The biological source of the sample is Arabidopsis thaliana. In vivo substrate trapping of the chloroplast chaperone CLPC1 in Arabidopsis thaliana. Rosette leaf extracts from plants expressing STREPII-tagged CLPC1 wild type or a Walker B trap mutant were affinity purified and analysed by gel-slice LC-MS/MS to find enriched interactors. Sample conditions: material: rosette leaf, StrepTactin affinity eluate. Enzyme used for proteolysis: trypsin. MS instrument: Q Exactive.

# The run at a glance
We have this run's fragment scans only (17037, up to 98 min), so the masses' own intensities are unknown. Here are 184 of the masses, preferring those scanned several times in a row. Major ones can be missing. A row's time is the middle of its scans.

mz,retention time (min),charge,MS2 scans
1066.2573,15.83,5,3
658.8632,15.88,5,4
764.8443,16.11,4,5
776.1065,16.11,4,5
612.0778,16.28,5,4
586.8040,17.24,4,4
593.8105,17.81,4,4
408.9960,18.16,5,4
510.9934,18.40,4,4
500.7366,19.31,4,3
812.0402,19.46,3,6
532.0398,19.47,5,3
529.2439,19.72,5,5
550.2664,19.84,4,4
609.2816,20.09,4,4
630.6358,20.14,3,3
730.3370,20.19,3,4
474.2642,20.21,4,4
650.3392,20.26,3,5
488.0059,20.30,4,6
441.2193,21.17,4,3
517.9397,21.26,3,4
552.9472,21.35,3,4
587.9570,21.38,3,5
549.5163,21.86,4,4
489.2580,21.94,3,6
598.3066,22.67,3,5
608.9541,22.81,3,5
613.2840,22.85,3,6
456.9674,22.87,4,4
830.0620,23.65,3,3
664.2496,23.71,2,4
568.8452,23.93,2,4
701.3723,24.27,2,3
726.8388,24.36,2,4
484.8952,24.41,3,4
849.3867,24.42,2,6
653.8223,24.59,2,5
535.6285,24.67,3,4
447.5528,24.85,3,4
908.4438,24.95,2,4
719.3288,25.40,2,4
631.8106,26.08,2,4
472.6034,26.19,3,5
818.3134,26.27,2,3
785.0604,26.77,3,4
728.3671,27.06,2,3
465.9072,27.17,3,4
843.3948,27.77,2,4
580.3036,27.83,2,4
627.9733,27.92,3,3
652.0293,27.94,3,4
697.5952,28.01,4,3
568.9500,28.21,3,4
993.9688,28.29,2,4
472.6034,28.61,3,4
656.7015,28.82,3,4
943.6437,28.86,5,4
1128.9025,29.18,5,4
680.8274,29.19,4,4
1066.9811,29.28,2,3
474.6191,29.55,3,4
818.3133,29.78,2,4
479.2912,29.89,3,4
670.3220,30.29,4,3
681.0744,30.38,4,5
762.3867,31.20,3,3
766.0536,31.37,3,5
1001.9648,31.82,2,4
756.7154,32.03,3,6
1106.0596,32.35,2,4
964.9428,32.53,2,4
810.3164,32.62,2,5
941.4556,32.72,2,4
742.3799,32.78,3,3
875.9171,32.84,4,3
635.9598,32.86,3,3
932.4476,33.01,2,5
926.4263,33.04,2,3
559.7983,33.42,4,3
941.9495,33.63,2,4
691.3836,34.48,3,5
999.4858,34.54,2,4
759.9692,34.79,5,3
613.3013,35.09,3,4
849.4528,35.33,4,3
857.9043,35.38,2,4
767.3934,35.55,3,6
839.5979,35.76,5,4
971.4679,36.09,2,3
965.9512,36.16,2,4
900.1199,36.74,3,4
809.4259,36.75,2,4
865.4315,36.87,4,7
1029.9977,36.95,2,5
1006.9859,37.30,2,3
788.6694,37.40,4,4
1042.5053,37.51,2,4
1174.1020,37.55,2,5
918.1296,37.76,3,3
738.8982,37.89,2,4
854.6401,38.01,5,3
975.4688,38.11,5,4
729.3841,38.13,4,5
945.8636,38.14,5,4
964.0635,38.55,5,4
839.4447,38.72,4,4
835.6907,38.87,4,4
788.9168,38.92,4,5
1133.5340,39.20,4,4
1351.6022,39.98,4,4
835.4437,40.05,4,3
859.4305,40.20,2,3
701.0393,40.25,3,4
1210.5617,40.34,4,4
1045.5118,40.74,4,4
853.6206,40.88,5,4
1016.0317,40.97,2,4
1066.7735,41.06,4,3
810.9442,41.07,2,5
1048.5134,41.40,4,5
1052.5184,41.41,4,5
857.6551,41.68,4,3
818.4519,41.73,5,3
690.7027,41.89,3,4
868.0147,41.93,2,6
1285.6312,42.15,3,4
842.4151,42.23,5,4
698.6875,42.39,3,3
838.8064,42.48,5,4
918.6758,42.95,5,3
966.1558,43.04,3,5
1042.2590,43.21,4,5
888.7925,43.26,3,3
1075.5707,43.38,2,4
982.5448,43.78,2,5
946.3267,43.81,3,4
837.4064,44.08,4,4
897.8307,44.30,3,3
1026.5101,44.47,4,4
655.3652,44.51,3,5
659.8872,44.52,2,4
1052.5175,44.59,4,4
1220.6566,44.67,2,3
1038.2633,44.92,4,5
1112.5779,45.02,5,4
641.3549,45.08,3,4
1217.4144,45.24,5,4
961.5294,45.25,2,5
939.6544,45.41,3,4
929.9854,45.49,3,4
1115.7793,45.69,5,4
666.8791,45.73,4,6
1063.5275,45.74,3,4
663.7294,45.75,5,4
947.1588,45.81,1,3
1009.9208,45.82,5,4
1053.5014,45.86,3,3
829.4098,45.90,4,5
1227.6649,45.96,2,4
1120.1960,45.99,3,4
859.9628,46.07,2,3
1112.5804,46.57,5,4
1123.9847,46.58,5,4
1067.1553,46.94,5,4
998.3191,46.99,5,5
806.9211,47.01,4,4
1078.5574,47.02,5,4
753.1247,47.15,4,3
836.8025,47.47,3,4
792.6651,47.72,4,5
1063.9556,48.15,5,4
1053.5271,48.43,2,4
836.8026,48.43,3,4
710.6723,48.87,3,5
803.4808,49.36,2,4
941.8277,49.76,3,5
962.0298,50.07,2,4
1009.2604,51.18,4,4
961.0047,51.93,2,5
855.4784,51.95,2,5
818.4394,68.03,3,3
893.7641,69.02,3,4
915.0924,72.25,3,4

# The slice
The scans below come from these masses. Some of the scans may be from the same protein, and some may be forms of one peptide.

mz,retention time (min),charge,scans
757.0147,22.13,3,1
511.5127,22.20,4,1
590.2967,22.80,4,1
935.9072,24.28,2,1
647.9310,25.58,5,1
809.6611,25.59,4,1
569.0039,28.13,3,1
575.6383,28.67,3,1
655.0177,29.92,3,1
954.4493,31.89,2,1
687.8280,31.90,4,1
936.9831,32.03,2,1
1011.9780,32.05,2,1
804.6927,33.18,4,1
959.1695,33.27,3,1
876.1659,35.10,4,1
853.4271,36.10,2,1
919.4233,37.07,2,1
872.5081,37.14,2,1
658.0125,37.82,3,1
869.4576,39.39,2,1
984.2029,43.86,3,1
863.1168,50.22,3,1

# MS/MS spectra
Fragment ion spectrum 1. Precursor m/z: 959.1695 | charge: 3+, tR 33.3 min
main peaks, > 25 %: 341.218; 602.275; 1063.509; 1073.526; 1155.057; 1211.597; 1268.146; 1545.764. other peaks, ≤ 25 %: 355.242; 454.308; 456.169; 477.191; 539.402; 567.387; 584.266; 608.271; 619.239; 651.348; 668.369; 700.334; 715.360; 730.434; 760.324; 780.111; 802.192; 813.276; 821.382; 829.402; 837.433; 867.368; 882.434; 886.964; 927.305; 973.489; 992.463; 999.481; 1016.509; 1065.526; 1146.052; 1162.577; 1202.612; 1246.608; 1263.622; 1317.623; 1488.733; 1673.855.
Best match: VIQLIYNSGDVKGPQTVAYNLPNDEK
Conf.: very strong
Protein: Nudix hydrolase 3 (NUDT3, Q8L831)
Fragment matches: 341.22: b3+, 454.31: b4+, 567.39: b5+, 584.27: y5-H2O+, 602.28: y5+, 715.36: y6+, 829.40: y7+, 837.43: y15++, 886.96: y16++, 992.46: y8+, 1016.51: y19++, 1063.51: y9+, 1073.53: y20++, 1146.05: y21-H2O++, 1155.06: y21++, 1162.58: y10+, 1202.61: y22-H2O++, 1211.60: y22++, 1246.61: y11-NH3+, 1263.62: y11+, 1268.15: y23++, 1488.73: y13+, 1545.76: y14+, 1673.86: y15+

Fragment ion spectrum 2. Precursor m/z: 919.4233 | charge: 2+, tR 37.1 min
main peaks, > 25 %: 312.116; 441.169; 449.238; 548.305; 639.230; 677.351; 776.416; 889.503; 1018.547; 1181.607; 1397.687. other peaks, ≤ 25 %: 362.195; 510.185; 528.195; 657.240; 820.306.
Best match: [Gln->pyro-Glu]-QEAESEYELVEVSTGGK
Conf.: very strong
Protein: Protein ABCI7, chloroplastic (ABCI7, Q9LQK7)
Fragment matches: 312.12: b3+, 441.17: b4+, 449.24: y5+, 510.19: b5-H2O+, 528.20: b5+, 548.31: y6+, 639.23: b6-H2O+, 657.24: b6+, 677.35: y7+, 776.42: y8+, 820.31: b7+, 889.50: y9+, 1018.55: y10+, 1181.61: y11+, 1397.69: y13+

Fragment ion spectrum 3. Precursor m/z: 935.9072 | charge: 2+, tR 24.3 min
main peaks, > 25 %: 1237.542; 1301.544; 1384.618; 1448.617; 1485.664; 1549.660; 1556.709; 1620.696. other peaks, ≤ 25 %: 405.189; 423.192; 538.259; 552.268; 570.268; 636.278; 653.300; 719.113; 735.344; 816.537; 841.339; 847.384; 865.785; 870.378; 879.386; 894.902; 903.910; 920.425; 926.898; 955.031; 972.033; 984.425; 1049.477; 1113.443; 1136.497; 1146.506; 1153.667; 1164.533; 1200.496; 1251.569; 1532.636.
Best match: [Acetyl]-AHATFTSEGQNM[Oxidation]ESFR
Conf.: very strong
Protein: NAD(P)-linked oxidoreductase superfamily protein (At5g01670, F4K9G7)
Fragment matches: 405.19: b4-H2O+, 423.19: b4+, 538.26: y4+, 570.27: b5+, 653.30: b6-H2O+, 735.34: y6-CH4SO+, 847.38: y15-CH4SO++, 870.38: y15-H2O++, 879.39: y15++, 903.91: precursor-CH4SO++, 920.43: y8-CH4SO+, 926.90: precursor-H2O++, 984.43: y8+, 1113.44: y9+, 1136.50: y10-CH4SO+, 1200.50: y10+, 1237.54: y11-CH4SO+, 1301.54: y11+, 1384.62: y12-CH4SO+, 1448.62: y12+, 1485.66: y13-CH4SO+, 1532.64: y13-NH3+, 1549.66: y13+, 1620.70: y14+

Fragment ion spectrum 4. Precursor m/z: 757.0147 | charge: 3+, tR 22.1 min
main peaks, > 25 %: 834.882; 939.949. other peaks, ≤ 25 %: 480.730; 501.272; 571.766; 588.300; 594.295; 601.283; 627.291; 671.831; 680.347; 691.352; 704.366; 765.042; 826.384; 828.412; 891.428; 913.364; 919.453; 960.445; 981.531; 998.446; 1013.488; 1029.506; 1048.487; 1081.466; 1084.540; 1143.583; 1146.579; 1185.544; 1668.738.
Best match: SSTDPLPEQEHEYPAPAASDK
Conf.: strong
Protein: Protochlorophyllide-dependent translocon component 52, chloroplastic (PTC52, Q8W496)
Fragment matches: 588.30: y6+, 601.28: b6+, 834.88: y15++, 891.43: y16++, 919.45: y9+, 939.95: y17++, 1048.49: y10+, 1185.54: y11+, 1668.74: y15+

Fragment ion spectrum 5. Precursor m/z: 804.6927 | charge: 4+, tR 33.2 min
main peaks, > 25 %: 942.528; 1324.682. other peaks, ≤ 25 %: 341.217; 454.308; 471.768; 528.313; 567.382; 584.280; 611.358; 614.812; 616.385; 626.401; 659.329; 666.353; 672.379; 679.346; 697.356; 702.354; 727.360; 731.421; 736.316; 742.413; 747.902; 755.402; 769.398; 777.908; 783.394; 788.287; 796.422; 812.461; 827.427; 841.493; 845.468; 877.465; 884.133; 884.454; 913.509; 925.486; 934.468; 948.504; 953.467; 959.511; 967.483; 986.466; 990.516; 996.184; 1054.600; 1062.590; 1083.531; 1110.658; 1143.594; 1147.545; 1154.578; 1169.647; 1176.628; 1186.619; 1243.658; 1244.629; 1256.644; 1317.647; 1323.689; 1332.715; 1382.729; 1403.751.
Against scan 1, the neutral mass is about 340.26 Da heavier. The peaks in common include that scan's b3+, b4+ and b5+. Shifted by that mass, divided by the ion's charge: that scan's y5+ to 942.53 (y8+ here), y7+ to 1169.65 (y10+ here), y8+ to 1332.72 (y11+ here), y9+ to 1403.75 (y12+ here), y19++ to 1186.62 (y22++ here).
Best match: VIQLIYNSGDVKGPQTVAYNLPNDEKIVK
Conf.: strong
Protein: Nudix hydrolase 3 (NUDT3, Q8L831)
Fragment matches: 341.22: b3+, 454.31: b4+, 471.77: y8++, 528.31: y9++, 567.38: b5+, 731.42: y6+, 845.47: y7+, 913.51: b8-H2O+, 925.49: y8-NH3+, 942.53: y8+, 1169.65: y10+, 1186.62: y22++, 1243.66: y23++, 1332.72: y11+, 1403.75: y12+

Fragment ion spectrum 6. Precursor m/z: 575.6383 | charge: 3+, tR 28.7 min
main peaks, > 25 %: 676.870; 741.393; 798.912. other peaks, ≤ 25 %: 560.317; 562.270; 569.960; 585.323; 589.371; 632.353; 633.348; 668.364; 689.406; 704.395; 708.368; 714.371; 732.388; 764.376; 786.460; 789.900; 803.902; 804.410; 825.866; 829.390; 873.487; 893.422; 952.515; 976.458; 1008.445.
Best match: KDEPFRFTDTSLIR
Conf.: strong
Protein: Protein ABCI7, chloroplastic (ABCI7, Q9LQK7)
Fragment matches: 569.96: precursor-NH3+++, 589.37: y5+, 668.36: y11-NH3++, 676.87: y11++, 704.40: y6+, 732.39: y12-H2O++, 741.39: y12++, 764.38: internal PFRFTD, 789.90: y13-H2O++, 798.91: y13++, 952.52: y8+

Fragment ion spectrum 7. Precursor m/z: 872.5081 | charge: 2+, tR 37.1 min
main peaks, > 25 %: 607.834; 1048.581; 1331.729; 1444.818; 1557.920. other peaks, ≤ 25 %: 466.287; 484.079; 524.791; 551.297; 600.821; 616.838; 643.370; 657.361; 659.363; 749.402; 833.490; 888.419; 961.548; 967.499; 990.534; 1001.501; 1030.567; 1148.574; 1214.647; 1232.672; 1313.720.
Best match: LVELLQHQSPSVLIPA
Conf.: strong
Protein: Importin subunit alpha (AXX17_At4g18920, A0A178V0W7)
Fragment matches: 524.79: b9++, 607.83: b11-H2O++, 616.84: b11++, 657.36: b12-H2O++, 833.49: b7+, 961.55: b8+, 1030.57: b9-H2O+, 1048.58: b9+, 1214.65: b11-H2O+, 1232.67: b11+, 1313.72: b12-H2O+, 1331.73: b12+, 1444.82: b13+, 1557.92: b14+

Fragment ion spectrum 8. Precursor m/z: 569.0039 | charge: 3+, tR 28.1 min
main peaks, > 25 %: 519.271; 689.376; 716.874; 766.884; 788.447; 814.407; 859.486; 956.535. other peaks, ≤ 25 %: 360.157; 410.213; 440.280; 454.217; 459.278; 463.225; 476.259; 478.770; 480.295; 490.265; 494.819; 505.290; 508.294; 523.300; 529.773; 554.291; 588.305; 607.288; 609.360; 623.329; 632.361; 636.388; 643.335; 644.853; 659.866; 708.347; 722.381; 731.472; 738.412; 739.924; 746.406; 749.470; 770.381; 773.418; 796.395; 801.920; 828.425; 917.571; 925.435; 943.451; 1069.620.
Best match: LLSGHKIPAVGLGTWR
Conf.: very strong
Protein: NAD(P)-linked oxidoreductase superfamily protein (At5g01670, F4K9G7)
Fragment matches: 459.28: b9++, 478.77: y9++, 480.30: a5+, 508.29: b5+, 519.27: y4+, 632.36: y5+, 636.39: b6+, 689.38: y6+, 731.47: b7-H2O+, 739.92: y14++, 749.47: b7+, 788.45: y7+, 859.49: y8+, 917.57: b9+, 956.54: y9+, 1069.62: y10+

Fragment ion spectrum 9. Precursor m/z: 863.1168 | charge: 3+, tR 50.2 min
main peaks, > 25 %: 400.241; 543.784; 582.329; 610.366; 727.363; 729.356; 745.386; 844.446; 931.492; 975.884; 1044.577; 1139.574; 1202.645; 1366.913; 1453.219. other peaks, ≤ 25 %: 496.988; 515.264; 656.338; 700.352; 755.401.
Best match: TLESNTVVAGGGAVESALSVYLEHLA
Conf.: weak
Protein: T-complex protein 1 subunit alpha (CCT1, P28769), if the peptide is right
Fragment matches: 582.33: y5+, 727.36: b7-H2O+, 844.45: b8+, 931.49: y8+, 1044.58: y9+, 1139.57: b13-H2O+, 1202.65: y11+

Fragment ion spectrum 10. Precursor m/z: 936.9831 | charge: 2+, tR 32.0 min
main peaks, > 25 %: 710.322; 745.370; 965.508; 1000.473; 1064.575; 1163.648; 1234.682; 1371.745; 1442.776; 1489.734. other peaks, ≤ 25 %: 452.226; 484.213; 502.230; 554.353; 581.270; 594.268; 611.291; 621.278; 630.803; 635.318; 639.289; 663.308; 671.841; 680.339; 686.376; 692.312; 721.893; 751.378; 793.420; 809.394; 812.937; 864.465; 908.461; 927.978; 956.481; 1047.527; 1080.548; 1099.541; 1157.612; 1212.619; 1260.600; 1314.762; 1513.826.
Best match: SGSQAAHAVVTAIVEGGYR
Conf.: very strong
Protein: NAD(P)-linked oxidoreductase superfamily protein (At5g01670, F4K9G7)
Fragment matches: 452.23: y4+, 484.21: b6-H2O+, 502.23: b6+, 581.27: y5+, 611.29: a7+, 621.28: b7-H2O+, 639.29: b7+, 663.31: y6-NH3+, 680.34: y6+, 686.38: y13++, 692.31: b8-H2O+, 710.32: b8+, 721.89: y14++, 793.42: y7+, 809.39: b9+, 812.94: y16-NH3++, 864.47: y8+, 908.46: b10+, 927.98: precursor-H2O++, 965.51: y9+, 1064.58: y10+, 1080.55: b12+, 1163.65: y11+, 1234.68: y12+, 1371.75: y13+, 1442.78: y14+, 1513.83: y15+

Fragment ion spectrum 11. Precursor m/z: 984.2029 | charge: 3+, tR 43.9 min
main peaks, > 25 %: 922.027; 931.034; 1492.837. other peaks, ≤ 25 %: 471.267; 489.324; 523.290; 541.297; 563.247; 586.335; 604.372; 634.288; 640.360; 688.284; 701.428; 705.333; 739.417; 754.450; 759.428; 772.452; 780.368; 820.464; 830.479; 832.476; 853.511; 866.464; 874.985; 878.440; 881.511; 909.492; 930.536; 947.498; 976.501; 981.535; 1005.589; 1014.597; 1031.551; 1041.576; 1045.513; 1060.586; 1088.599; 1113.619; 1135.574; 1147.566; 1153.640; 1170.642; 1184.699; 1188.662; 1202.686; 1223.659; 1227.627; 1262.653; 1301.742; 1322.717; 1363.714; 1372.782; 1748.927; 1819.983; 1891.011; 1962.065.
Best match: LLTVADYNVAAAQQGIVYIDEVDKITK
Conf.: strong
Protein: CLP protease regulatory subunit CLPX1, mitochondrial (CLPX1, Q9FK07)
Fragment matches: 604.37: y5+, 832.48: y7+, 866.46: y15-NH3++, 874.99: y15++, 947.50: y8+, 981.54: y18++, 1060.59: b10+, 1113.62: b11-H2O+, 1223.66: y10+, 1262.65: y23++, 1322.72: y11+, 1492.84: y13+, 1748.93: y15+, 1819.98: y16+, 1891.01: b18+, 1962.07: y18+

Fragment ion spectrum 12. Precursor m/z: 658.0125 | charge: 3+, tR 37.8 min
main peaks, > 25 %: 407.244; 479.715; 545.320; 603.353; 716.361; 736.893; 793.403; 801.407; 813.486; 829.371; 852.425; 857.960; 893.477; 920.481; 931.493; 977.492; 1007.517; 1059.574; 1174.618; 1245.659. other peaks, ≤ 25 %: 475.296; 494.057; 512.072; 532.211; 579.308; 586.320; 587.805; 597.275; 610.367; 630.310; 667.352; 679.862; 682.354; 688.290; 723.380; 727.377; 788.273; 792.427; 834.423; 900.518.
Best match: WAIENLADKGDTIYIIH
Conf.: very strong
Protein: hypothetical protein (AXX17_At3g48390, A0A384LEC5)
Fragment matches: 587.81: y10++, 597.28: b5-NH3+, 679.86: y12++, 727.38: b6+, 736.89: y13++, 801.41: y14++, 852.43: b15++, 857.96: y15++, 893.48: y16++, 931.49: y8+, 1059.57: y9+, 1174.62: y10+, 1245.66: y11+

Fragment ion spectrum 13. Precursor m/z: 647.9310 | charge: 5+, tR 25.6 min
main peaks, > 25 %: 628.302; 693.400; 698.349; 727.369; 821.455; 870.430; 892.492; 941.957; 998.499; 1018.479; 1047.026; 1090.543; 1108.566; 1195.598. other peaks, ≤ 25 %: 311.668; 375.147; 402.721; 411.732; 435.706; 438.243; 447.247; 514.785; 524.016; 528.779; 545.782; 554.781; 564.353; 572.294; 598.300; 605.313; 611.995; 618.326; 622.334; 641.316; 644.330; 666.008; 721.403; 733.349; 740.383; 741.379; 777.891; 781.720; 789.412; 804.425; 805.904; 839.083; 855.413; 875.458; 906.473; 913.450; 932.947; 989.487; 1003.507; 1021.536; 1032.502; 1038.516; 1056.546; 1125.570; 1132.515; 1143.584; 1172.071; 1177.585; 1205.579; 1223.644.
Best match: KNEIHVTAYSPLGSQEGGRDLIHDQTVDR
Conf.: very strong
Protein: NAD(P)-linked oxidoreductase superfamily protein (At5g01670, F4K9G7)
Fragment matches: 311.67: b5++, 402.72: b7-H2O++, 411.73: b7++, 435.71: y7++, 438.24: b8-H2O++, 447.25: b8++, 528.78: b9++, 572.29: b10++, 605.31: b5-NH3+, 618.33: y5+, 622.33: b5+, 628.30: y17+++, 644.33: precursor-H2O^5, 666.01: y18+++, 698.35: y19+++, 721.40: b6+, 727.37: y20+++, 733.35: y6+, 740.38: b14-H2O++, 741.38: y13++, 781.72: y21+++, 789.41: b22+++, 804.43: b7-H2O+, 805.90: y14++, 839.08: y23+++, 913.45: y16++, 932.95: y17-H2O++, 941.96: y17++, 989.49: y18-H2O++, 998.50: y18++, 1047.03: y19++, 1056.55: b9+, 1090.54: y20++, 1125.57: b10-H2O+, 1143.58: b10+, 1172.07: y21++
Likely also present: VSSEAQEYILR (2+, m/z 647.84): 564.35: y4+, 693.40: y5+, 821.46: y6+, 892.49: y7+, 1021.54: y8+, 1108.57: y9+, 1195.60: y10+

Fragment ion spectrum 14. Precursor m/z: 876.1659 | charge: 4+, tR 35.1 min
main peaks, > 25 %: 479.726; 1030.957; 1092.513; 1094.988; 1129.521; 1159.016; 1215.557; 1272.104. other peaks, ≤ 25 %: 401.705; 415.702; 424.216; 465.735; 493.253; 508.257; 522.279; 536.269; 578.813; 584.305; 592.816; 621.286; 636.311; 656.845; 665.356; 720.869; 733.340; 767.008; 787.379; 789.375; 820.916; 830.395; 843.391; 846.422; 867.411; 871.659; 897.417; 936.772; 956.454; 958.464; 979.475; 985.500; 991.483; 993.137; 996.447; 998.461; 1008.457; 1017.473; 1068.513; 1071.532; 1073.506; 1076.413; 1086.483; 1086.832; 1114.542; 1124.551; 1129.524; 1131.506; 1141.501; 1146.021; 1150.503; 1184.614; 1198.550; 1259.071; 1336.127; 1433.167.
Best match: no reliable match

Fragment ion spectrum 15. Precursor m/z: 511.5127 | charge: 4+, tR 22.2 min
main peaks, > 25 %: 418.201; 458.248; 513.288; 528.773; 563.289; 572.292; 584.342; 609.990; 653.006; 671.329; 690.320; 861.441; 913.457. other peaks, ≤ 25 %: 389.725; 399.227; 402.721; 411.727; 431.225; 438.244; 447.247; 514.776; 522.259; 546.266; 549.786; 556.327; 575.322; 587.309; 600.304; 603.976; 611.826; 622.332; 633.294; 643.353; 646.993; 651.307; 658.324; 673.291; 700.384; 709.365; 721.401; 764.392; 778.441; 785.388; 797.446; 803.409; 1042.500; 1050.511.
Against scan 13, this peptide measures about 1192.60 Da lighter. The peaks in common include that scan's b5+, b6+, b7++, b8++, b9++ and b10++.
Best match: KNEIHVTAYSPLGSQEGGR
Conf.: very strong
Protein: NAD(P)-linked oxidoreductase superfamily protein (At5g01670, F4K9G7)
Fragment matches: 402.72: b7-H2O++, 411.73: b7++, 418.20: y4+, 438.24: b8-H2O++, 447.25: b8++, 528.77: b9++, 546.27: y5+, 563.29: b10-H2O++, 572.29: b10++, 611.83: b11-H2O++, 622.33: b5+, 633.29: y6+, 673.29: y7-NH3+, 690.32: y7+, 721.40: b6+, 785.39: y8-H2O+, 803.41: y8+

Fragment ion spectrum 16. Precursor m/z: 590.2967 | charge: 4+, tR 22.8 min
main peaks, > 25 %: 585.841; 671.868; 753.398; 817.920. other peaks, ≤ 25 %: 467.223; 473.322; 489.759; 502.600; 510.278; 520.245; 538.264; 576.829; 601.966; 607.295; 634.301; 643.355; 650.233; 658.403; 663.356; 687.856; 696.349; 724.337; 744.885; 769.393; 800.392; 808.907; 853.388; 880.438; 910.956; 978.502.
Best match: HIDTAWEYGDQREVGQGIKR
Conf.: strong
Protein: NAD(P)-linked oxidoreductase superfamily protein (At5g01670, F4K9G7)
Fragment matches: 467.22: b4+, 473.32: y4+, 502.60: y13+++, 538.26: b5+, 585.84: y10++, 643.36: y11++, 658.40: y6+, 663.36: y12-NH3++, 671.87: y12++, 744.89: y13-NH3++, 753.40: y13++, 808.91: y14-H2O++, 817.92: y14++, 853.39: b7+, 910.96: y15++

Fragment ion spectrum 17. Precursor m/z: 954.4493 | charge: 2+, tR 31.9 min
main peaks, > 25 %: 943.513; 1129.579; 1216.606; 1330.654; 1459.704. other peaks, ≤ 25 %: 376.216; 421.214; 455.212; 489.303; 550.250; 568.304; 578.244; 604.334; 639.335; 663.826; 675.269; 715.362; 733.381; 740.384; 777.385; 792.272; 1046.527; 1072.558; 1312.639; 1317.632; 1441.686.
Best match: AYDVENSGEPIEDLATGK
Conf.: very strong
Protein: Subtilisin-like protease SBT1.4 (SBT1.4, Q9LVJ1)
Fragment matches: 376.22: y4+, 489.30: y5+, 550.25: a5+, 578.24: b5+, 604.33: y6+, 639.34: internal PIEDLA, 675.27: b6-NH3+, 715.36: y7-H2O+, 733.38: y7+, 943.51: y9+, 1072.56: y10+, 1129.58: y11+, 1216.61: y12+, 1312.64: y13-H2O+, 1330.65: y13+, 1441.69: y14-H2O+, 1459.70: y14+

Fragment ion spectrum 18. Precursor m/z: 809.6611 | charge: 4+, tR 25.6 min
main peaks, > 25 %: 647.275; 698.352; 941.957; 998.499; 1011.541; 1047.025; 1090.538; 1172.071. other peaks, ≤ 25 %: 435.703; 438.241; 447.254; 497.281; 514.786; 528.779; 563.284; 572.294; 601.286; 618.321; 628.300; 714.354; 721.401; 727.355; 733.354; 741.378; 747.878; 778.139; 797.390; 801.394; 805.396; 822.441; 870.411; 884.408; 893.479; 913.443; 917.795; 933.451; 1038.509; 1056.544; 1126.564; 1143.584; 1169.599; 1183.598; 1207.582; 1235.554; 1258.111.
The same neutral mass as scan 13, at another charge and at about the same time. The peaks in common include scan 13's y17++, y17+++, y18++, y19++, y19+++, y20++, y20+++ and y21++.
Best match: KNEIHVTAYSPLGSQEGGRDLIHDQTVDR
Conf.: strong
Protein: NAD(P)-linked oxidoreductase superfamily protein (At5g01670, F4K9G7)
Fragment matches: 435.70: y7++, 438.24: b8-H2O++, 447.25: b8++, 528.78: b9++, 563.28: b10-H2O++, 572.29: b10++, 601.29: y5-NH3+, 618.32: y5+, 628.30: y17+++, 698.35: y19+++, 721.40: b6+, 727.36: y20+++, 733.35: y6+, 741.38: y13++, 797.39: y14-NH3++, 805.40: y22+++, 822.44: b7+, 870.41: y7+, 893.48: b8+, 913.44: y16++, 917.80: y25+++, 933.45: y17-NH3++, 941.96: y17++, 998.50: y18++, 1038.51: y19-NH3++, 1047.03: y19++, 1056.54: b9+, 1090.54: y20++, 1126.56: b10-NH3+, 1143.58: b10+, 1172.07: y21++, 1183.60: b22++, 1207.58: y22++, 1258.11: y23++

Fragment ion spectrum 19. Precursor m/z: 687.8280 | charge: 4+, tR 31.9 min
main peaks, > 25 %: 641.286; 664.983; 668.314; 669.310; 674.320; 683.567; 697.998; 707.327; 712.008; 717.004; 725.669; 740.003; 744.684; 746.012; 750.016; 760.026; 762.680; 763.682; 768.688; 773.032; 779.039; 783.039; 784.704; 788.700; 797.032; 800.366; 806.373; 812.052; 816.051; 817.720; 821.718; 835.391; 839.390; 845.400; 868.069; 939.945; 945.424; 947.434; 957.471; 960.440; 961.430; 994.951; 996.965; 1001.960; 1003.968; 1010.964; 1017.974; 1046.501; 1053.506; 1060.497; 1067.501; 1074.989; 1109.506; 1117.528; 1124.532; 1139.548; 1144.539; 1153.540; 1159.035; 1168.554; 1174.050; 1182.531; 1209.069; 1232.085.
Best match: no confident match

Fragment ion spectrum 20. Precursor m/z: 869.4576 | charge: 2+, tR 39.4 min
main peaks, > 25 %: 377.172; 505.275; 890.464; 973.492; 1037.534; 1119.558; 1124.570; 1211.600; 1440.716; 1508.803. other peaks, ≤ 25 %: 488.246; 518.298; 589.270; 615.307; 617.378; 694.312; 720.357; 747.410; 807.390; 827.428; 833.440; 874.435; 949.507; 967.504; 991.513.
Best match: ALISSFGSEVIEKFPN
Conf.: strong
Protein: Protein ABCI7, chloroplastic (ABCI7, Q9LQK7)
Fragment matches: 488.25: y4-NH3+, 505.28: y4+, 518.30: internal IEKF, 747.41: y6+, 874.44: b9-H2O+, 973.49: b10-H2O+, 991.51: b10+, 1119.56: y10+, 1440.72: y13+, 1508.80: b14+

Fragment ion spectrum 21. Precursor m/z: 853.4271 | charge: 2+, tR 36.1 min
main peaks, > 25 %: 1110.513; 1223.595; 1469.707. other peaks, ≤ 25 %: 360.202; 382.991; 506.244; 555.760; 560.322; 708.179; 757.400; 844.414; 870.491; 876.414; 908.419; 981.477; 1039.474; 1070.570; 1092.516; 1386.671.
Best match: KLFEDNEYALYTVT
Conf.: strong
Protein: V-type proton ATPase subunit C (VHA-C, Q9SDS7)
Fragment matches: 555.76: b9++, 844.41: precursor-H2O++, 876.41: b7+, 1039.47: b8+, 1092.52: b9-H2O+, 1110.51: b9+, 1223.60: b10+, 1386.67: b11+, 1469.71: b12-H2O+

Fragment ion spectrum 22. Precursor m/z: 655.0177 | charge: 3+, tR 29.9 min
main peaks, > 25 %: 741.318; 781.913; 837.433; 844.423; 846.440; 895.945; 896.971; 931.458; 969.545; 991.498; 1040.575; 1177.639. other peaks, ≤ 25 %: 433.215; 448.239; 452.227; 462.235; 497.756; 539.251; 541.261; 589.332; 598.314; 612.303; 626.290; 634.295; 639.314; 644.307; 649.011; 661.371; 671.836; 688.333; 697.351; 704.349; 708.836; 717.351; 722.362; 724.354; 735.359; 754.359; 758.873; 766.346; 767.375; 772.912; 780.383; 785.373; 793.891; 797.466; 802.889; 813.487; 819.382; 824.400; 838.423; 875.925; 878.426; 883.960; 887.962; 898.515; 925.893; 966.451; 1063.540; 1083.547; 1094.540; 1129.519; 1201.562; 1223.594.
Best match: GLTEEQKHAATGFFSVIK
Conf.: very strong
Protein: Nudix hydrolase 3 (NUDT3, Q8L831)
Fragment matches: 462.24: b8++, 497.76: b9++, 589.33: y11++, 598.31: y16+++, 612.30: b12++, 649.01: precursor-H2O+++, 772.91: y14-H2O++, 781.91: y14++, 793.89: b15-H2O++, 797.47: y7+, 802.89: b15++, 837.43: y15-H2O++, 846.44: y15++, 887.96: y16-H2O++, 896.97: y16++, 898.52: y8+, 969.55: y9+, 1040.58: y10+, 1177.64: y11+, 1223.59: b12+

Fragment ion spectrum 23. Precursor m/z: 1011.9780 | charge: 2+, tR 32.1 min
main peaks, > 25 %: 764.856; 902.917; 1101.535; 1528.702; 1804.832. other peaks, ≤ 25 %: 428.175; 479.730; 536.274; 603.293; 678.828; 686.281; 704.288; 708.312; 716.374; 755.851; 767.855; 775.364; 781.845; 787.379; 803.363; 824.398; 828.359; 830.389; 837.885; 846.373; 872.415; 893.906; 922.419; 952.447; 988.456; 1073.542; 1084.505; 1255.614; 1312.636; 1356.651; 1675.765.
Best match: LPDSFRPSSNPGTGDFEVT
Conf.: strong
Protein: Plastid-lipid-associated protein 6, chloroplastic (PAP6, Q9LW57)
Fragment matches: 428.18: internal PGTGD, 603.29: internal PDSFR, 678.83: b13++, 716.37: b6+, 755.85: b15-H2O++, 764.86: b15++, 893.91: b17-H2O++, 902.92: b17++, 922.42: y9+, 952.45: b18++, 1073.54: a10+, 1084.51: b10-NH3+, 1101.54: b10+, 1255.61: b12+, 1356.65: b13+, 1528.70: b15+, 1675.77: b16+, 1804.83: b17+

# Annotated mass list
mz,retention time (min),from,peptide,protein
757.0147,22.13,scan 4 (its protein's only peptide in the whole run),SSTDPLPEQEHEYPAPAASDK,PTC52 (rests on one peptide)
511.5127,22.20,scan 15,KNEIHVTAYSPLGSQEGGR,NAD(P)-linked oxidoreductase superfamily protein (F4K9G7)
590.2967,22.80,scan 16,HIDTAWEYGDQREVGQGIKR,NAD(P)-linked oxidoreductase superfamily protein (F4K9G7)
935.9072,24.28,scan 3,[Acetyl]-AHATFTSEGQNM[Oxidation]ESFR,NAD(P)-linked oxidoreductase superfamily protein (F4K9G7)
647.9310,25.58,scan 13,KNEIHVTAYSPLGSQEGGRDLIHDQTVDR,NAD(P)-linked oxidoreductase superfamily protein (F4K9G7)
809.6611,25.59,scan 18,KNEIHVTAYSPLGSQEGGRDLIHDQTVDR,NAD(P)-linked oxidoreductase superfamily protein (F4K9G7)
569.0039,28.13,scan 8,LLSGHKIPAVGLGTWR,NAD(P)-linked oxidoreductase superfamily protein (F4K9G7)
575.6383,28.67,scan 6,KDEPFRFTDTSLIR,ABCI7
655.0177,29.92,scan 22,GLTEEQKHAATGFFSVIK,NUDT3
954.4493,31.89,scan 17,AYDVENSGEPIEDLATGK,SBT1.4
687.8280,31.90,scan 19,unlabelled,-
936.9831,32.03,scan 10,SGSQAAHAVVTAIVEGGYR,NAD(P)-linked oxidoreductase superfamily protein (F4K9G7)
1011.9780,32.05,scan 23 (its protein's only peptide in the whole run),LPDSFRPSSNPGTGDFEVT,PAP6 (rests on one peptide)
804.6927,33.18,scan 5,VIQLIYNSGDVKGPQTVAYNLPNDEKIVK,NUDT3
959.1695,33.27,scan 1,VIQLIYNSGDVKGPQTVAYNLPNDEK,NUDT3
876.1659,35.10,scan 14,unlabelled,-
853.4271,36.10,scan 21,KLFEDNEYALYTVT,VHA-C
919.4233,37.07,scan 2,[Gln->pyro-Glu]-QEAESEYELVEVSTGGK,ABCI7
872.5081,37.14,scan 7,LVELLQHQSPSVLIPA,Importin subunit alpha (A0A178V0W7)
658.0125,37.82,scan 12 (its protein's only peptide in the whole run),WAIENLADKGDTIYIIH,hypothetical protein (A0A384LEC5) (rests on one peptide)
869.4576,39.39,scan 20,ALISSFGSEVIEKFPN,ABCI7
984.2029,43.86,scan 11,LLTVADYNVAAAQQGIVYIDEVDKITK,CLPX1
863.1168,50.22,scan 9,TLESNTVVAGGGAVESALSVYLEHLA (uncertain),"CCT1, if the peptide is right"

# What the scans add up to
- Scans 1, 5 and 22: 3 peptides of Nudix hydrolase 3 (NUDT3, Q8L831). These scans cover residues 342-359 and 516-544 of its 772 residues.
- Scans 2, 6 and 20: 3 peptides of Protein ABCI7, chloroplastic (ABCI7, Q9LQK7). These scans cover residues 87-100, 291-307 and 445-460 of its 475 residues.
- Scans 3, 8, 10, 13, 15, 16 and 18: 6 peptides of NAD(P)-linked oxidoreductase superfamily protein (At5g01670, F4K9G7). These scans cover residues 2-72 and 233-261 of its 349 residues.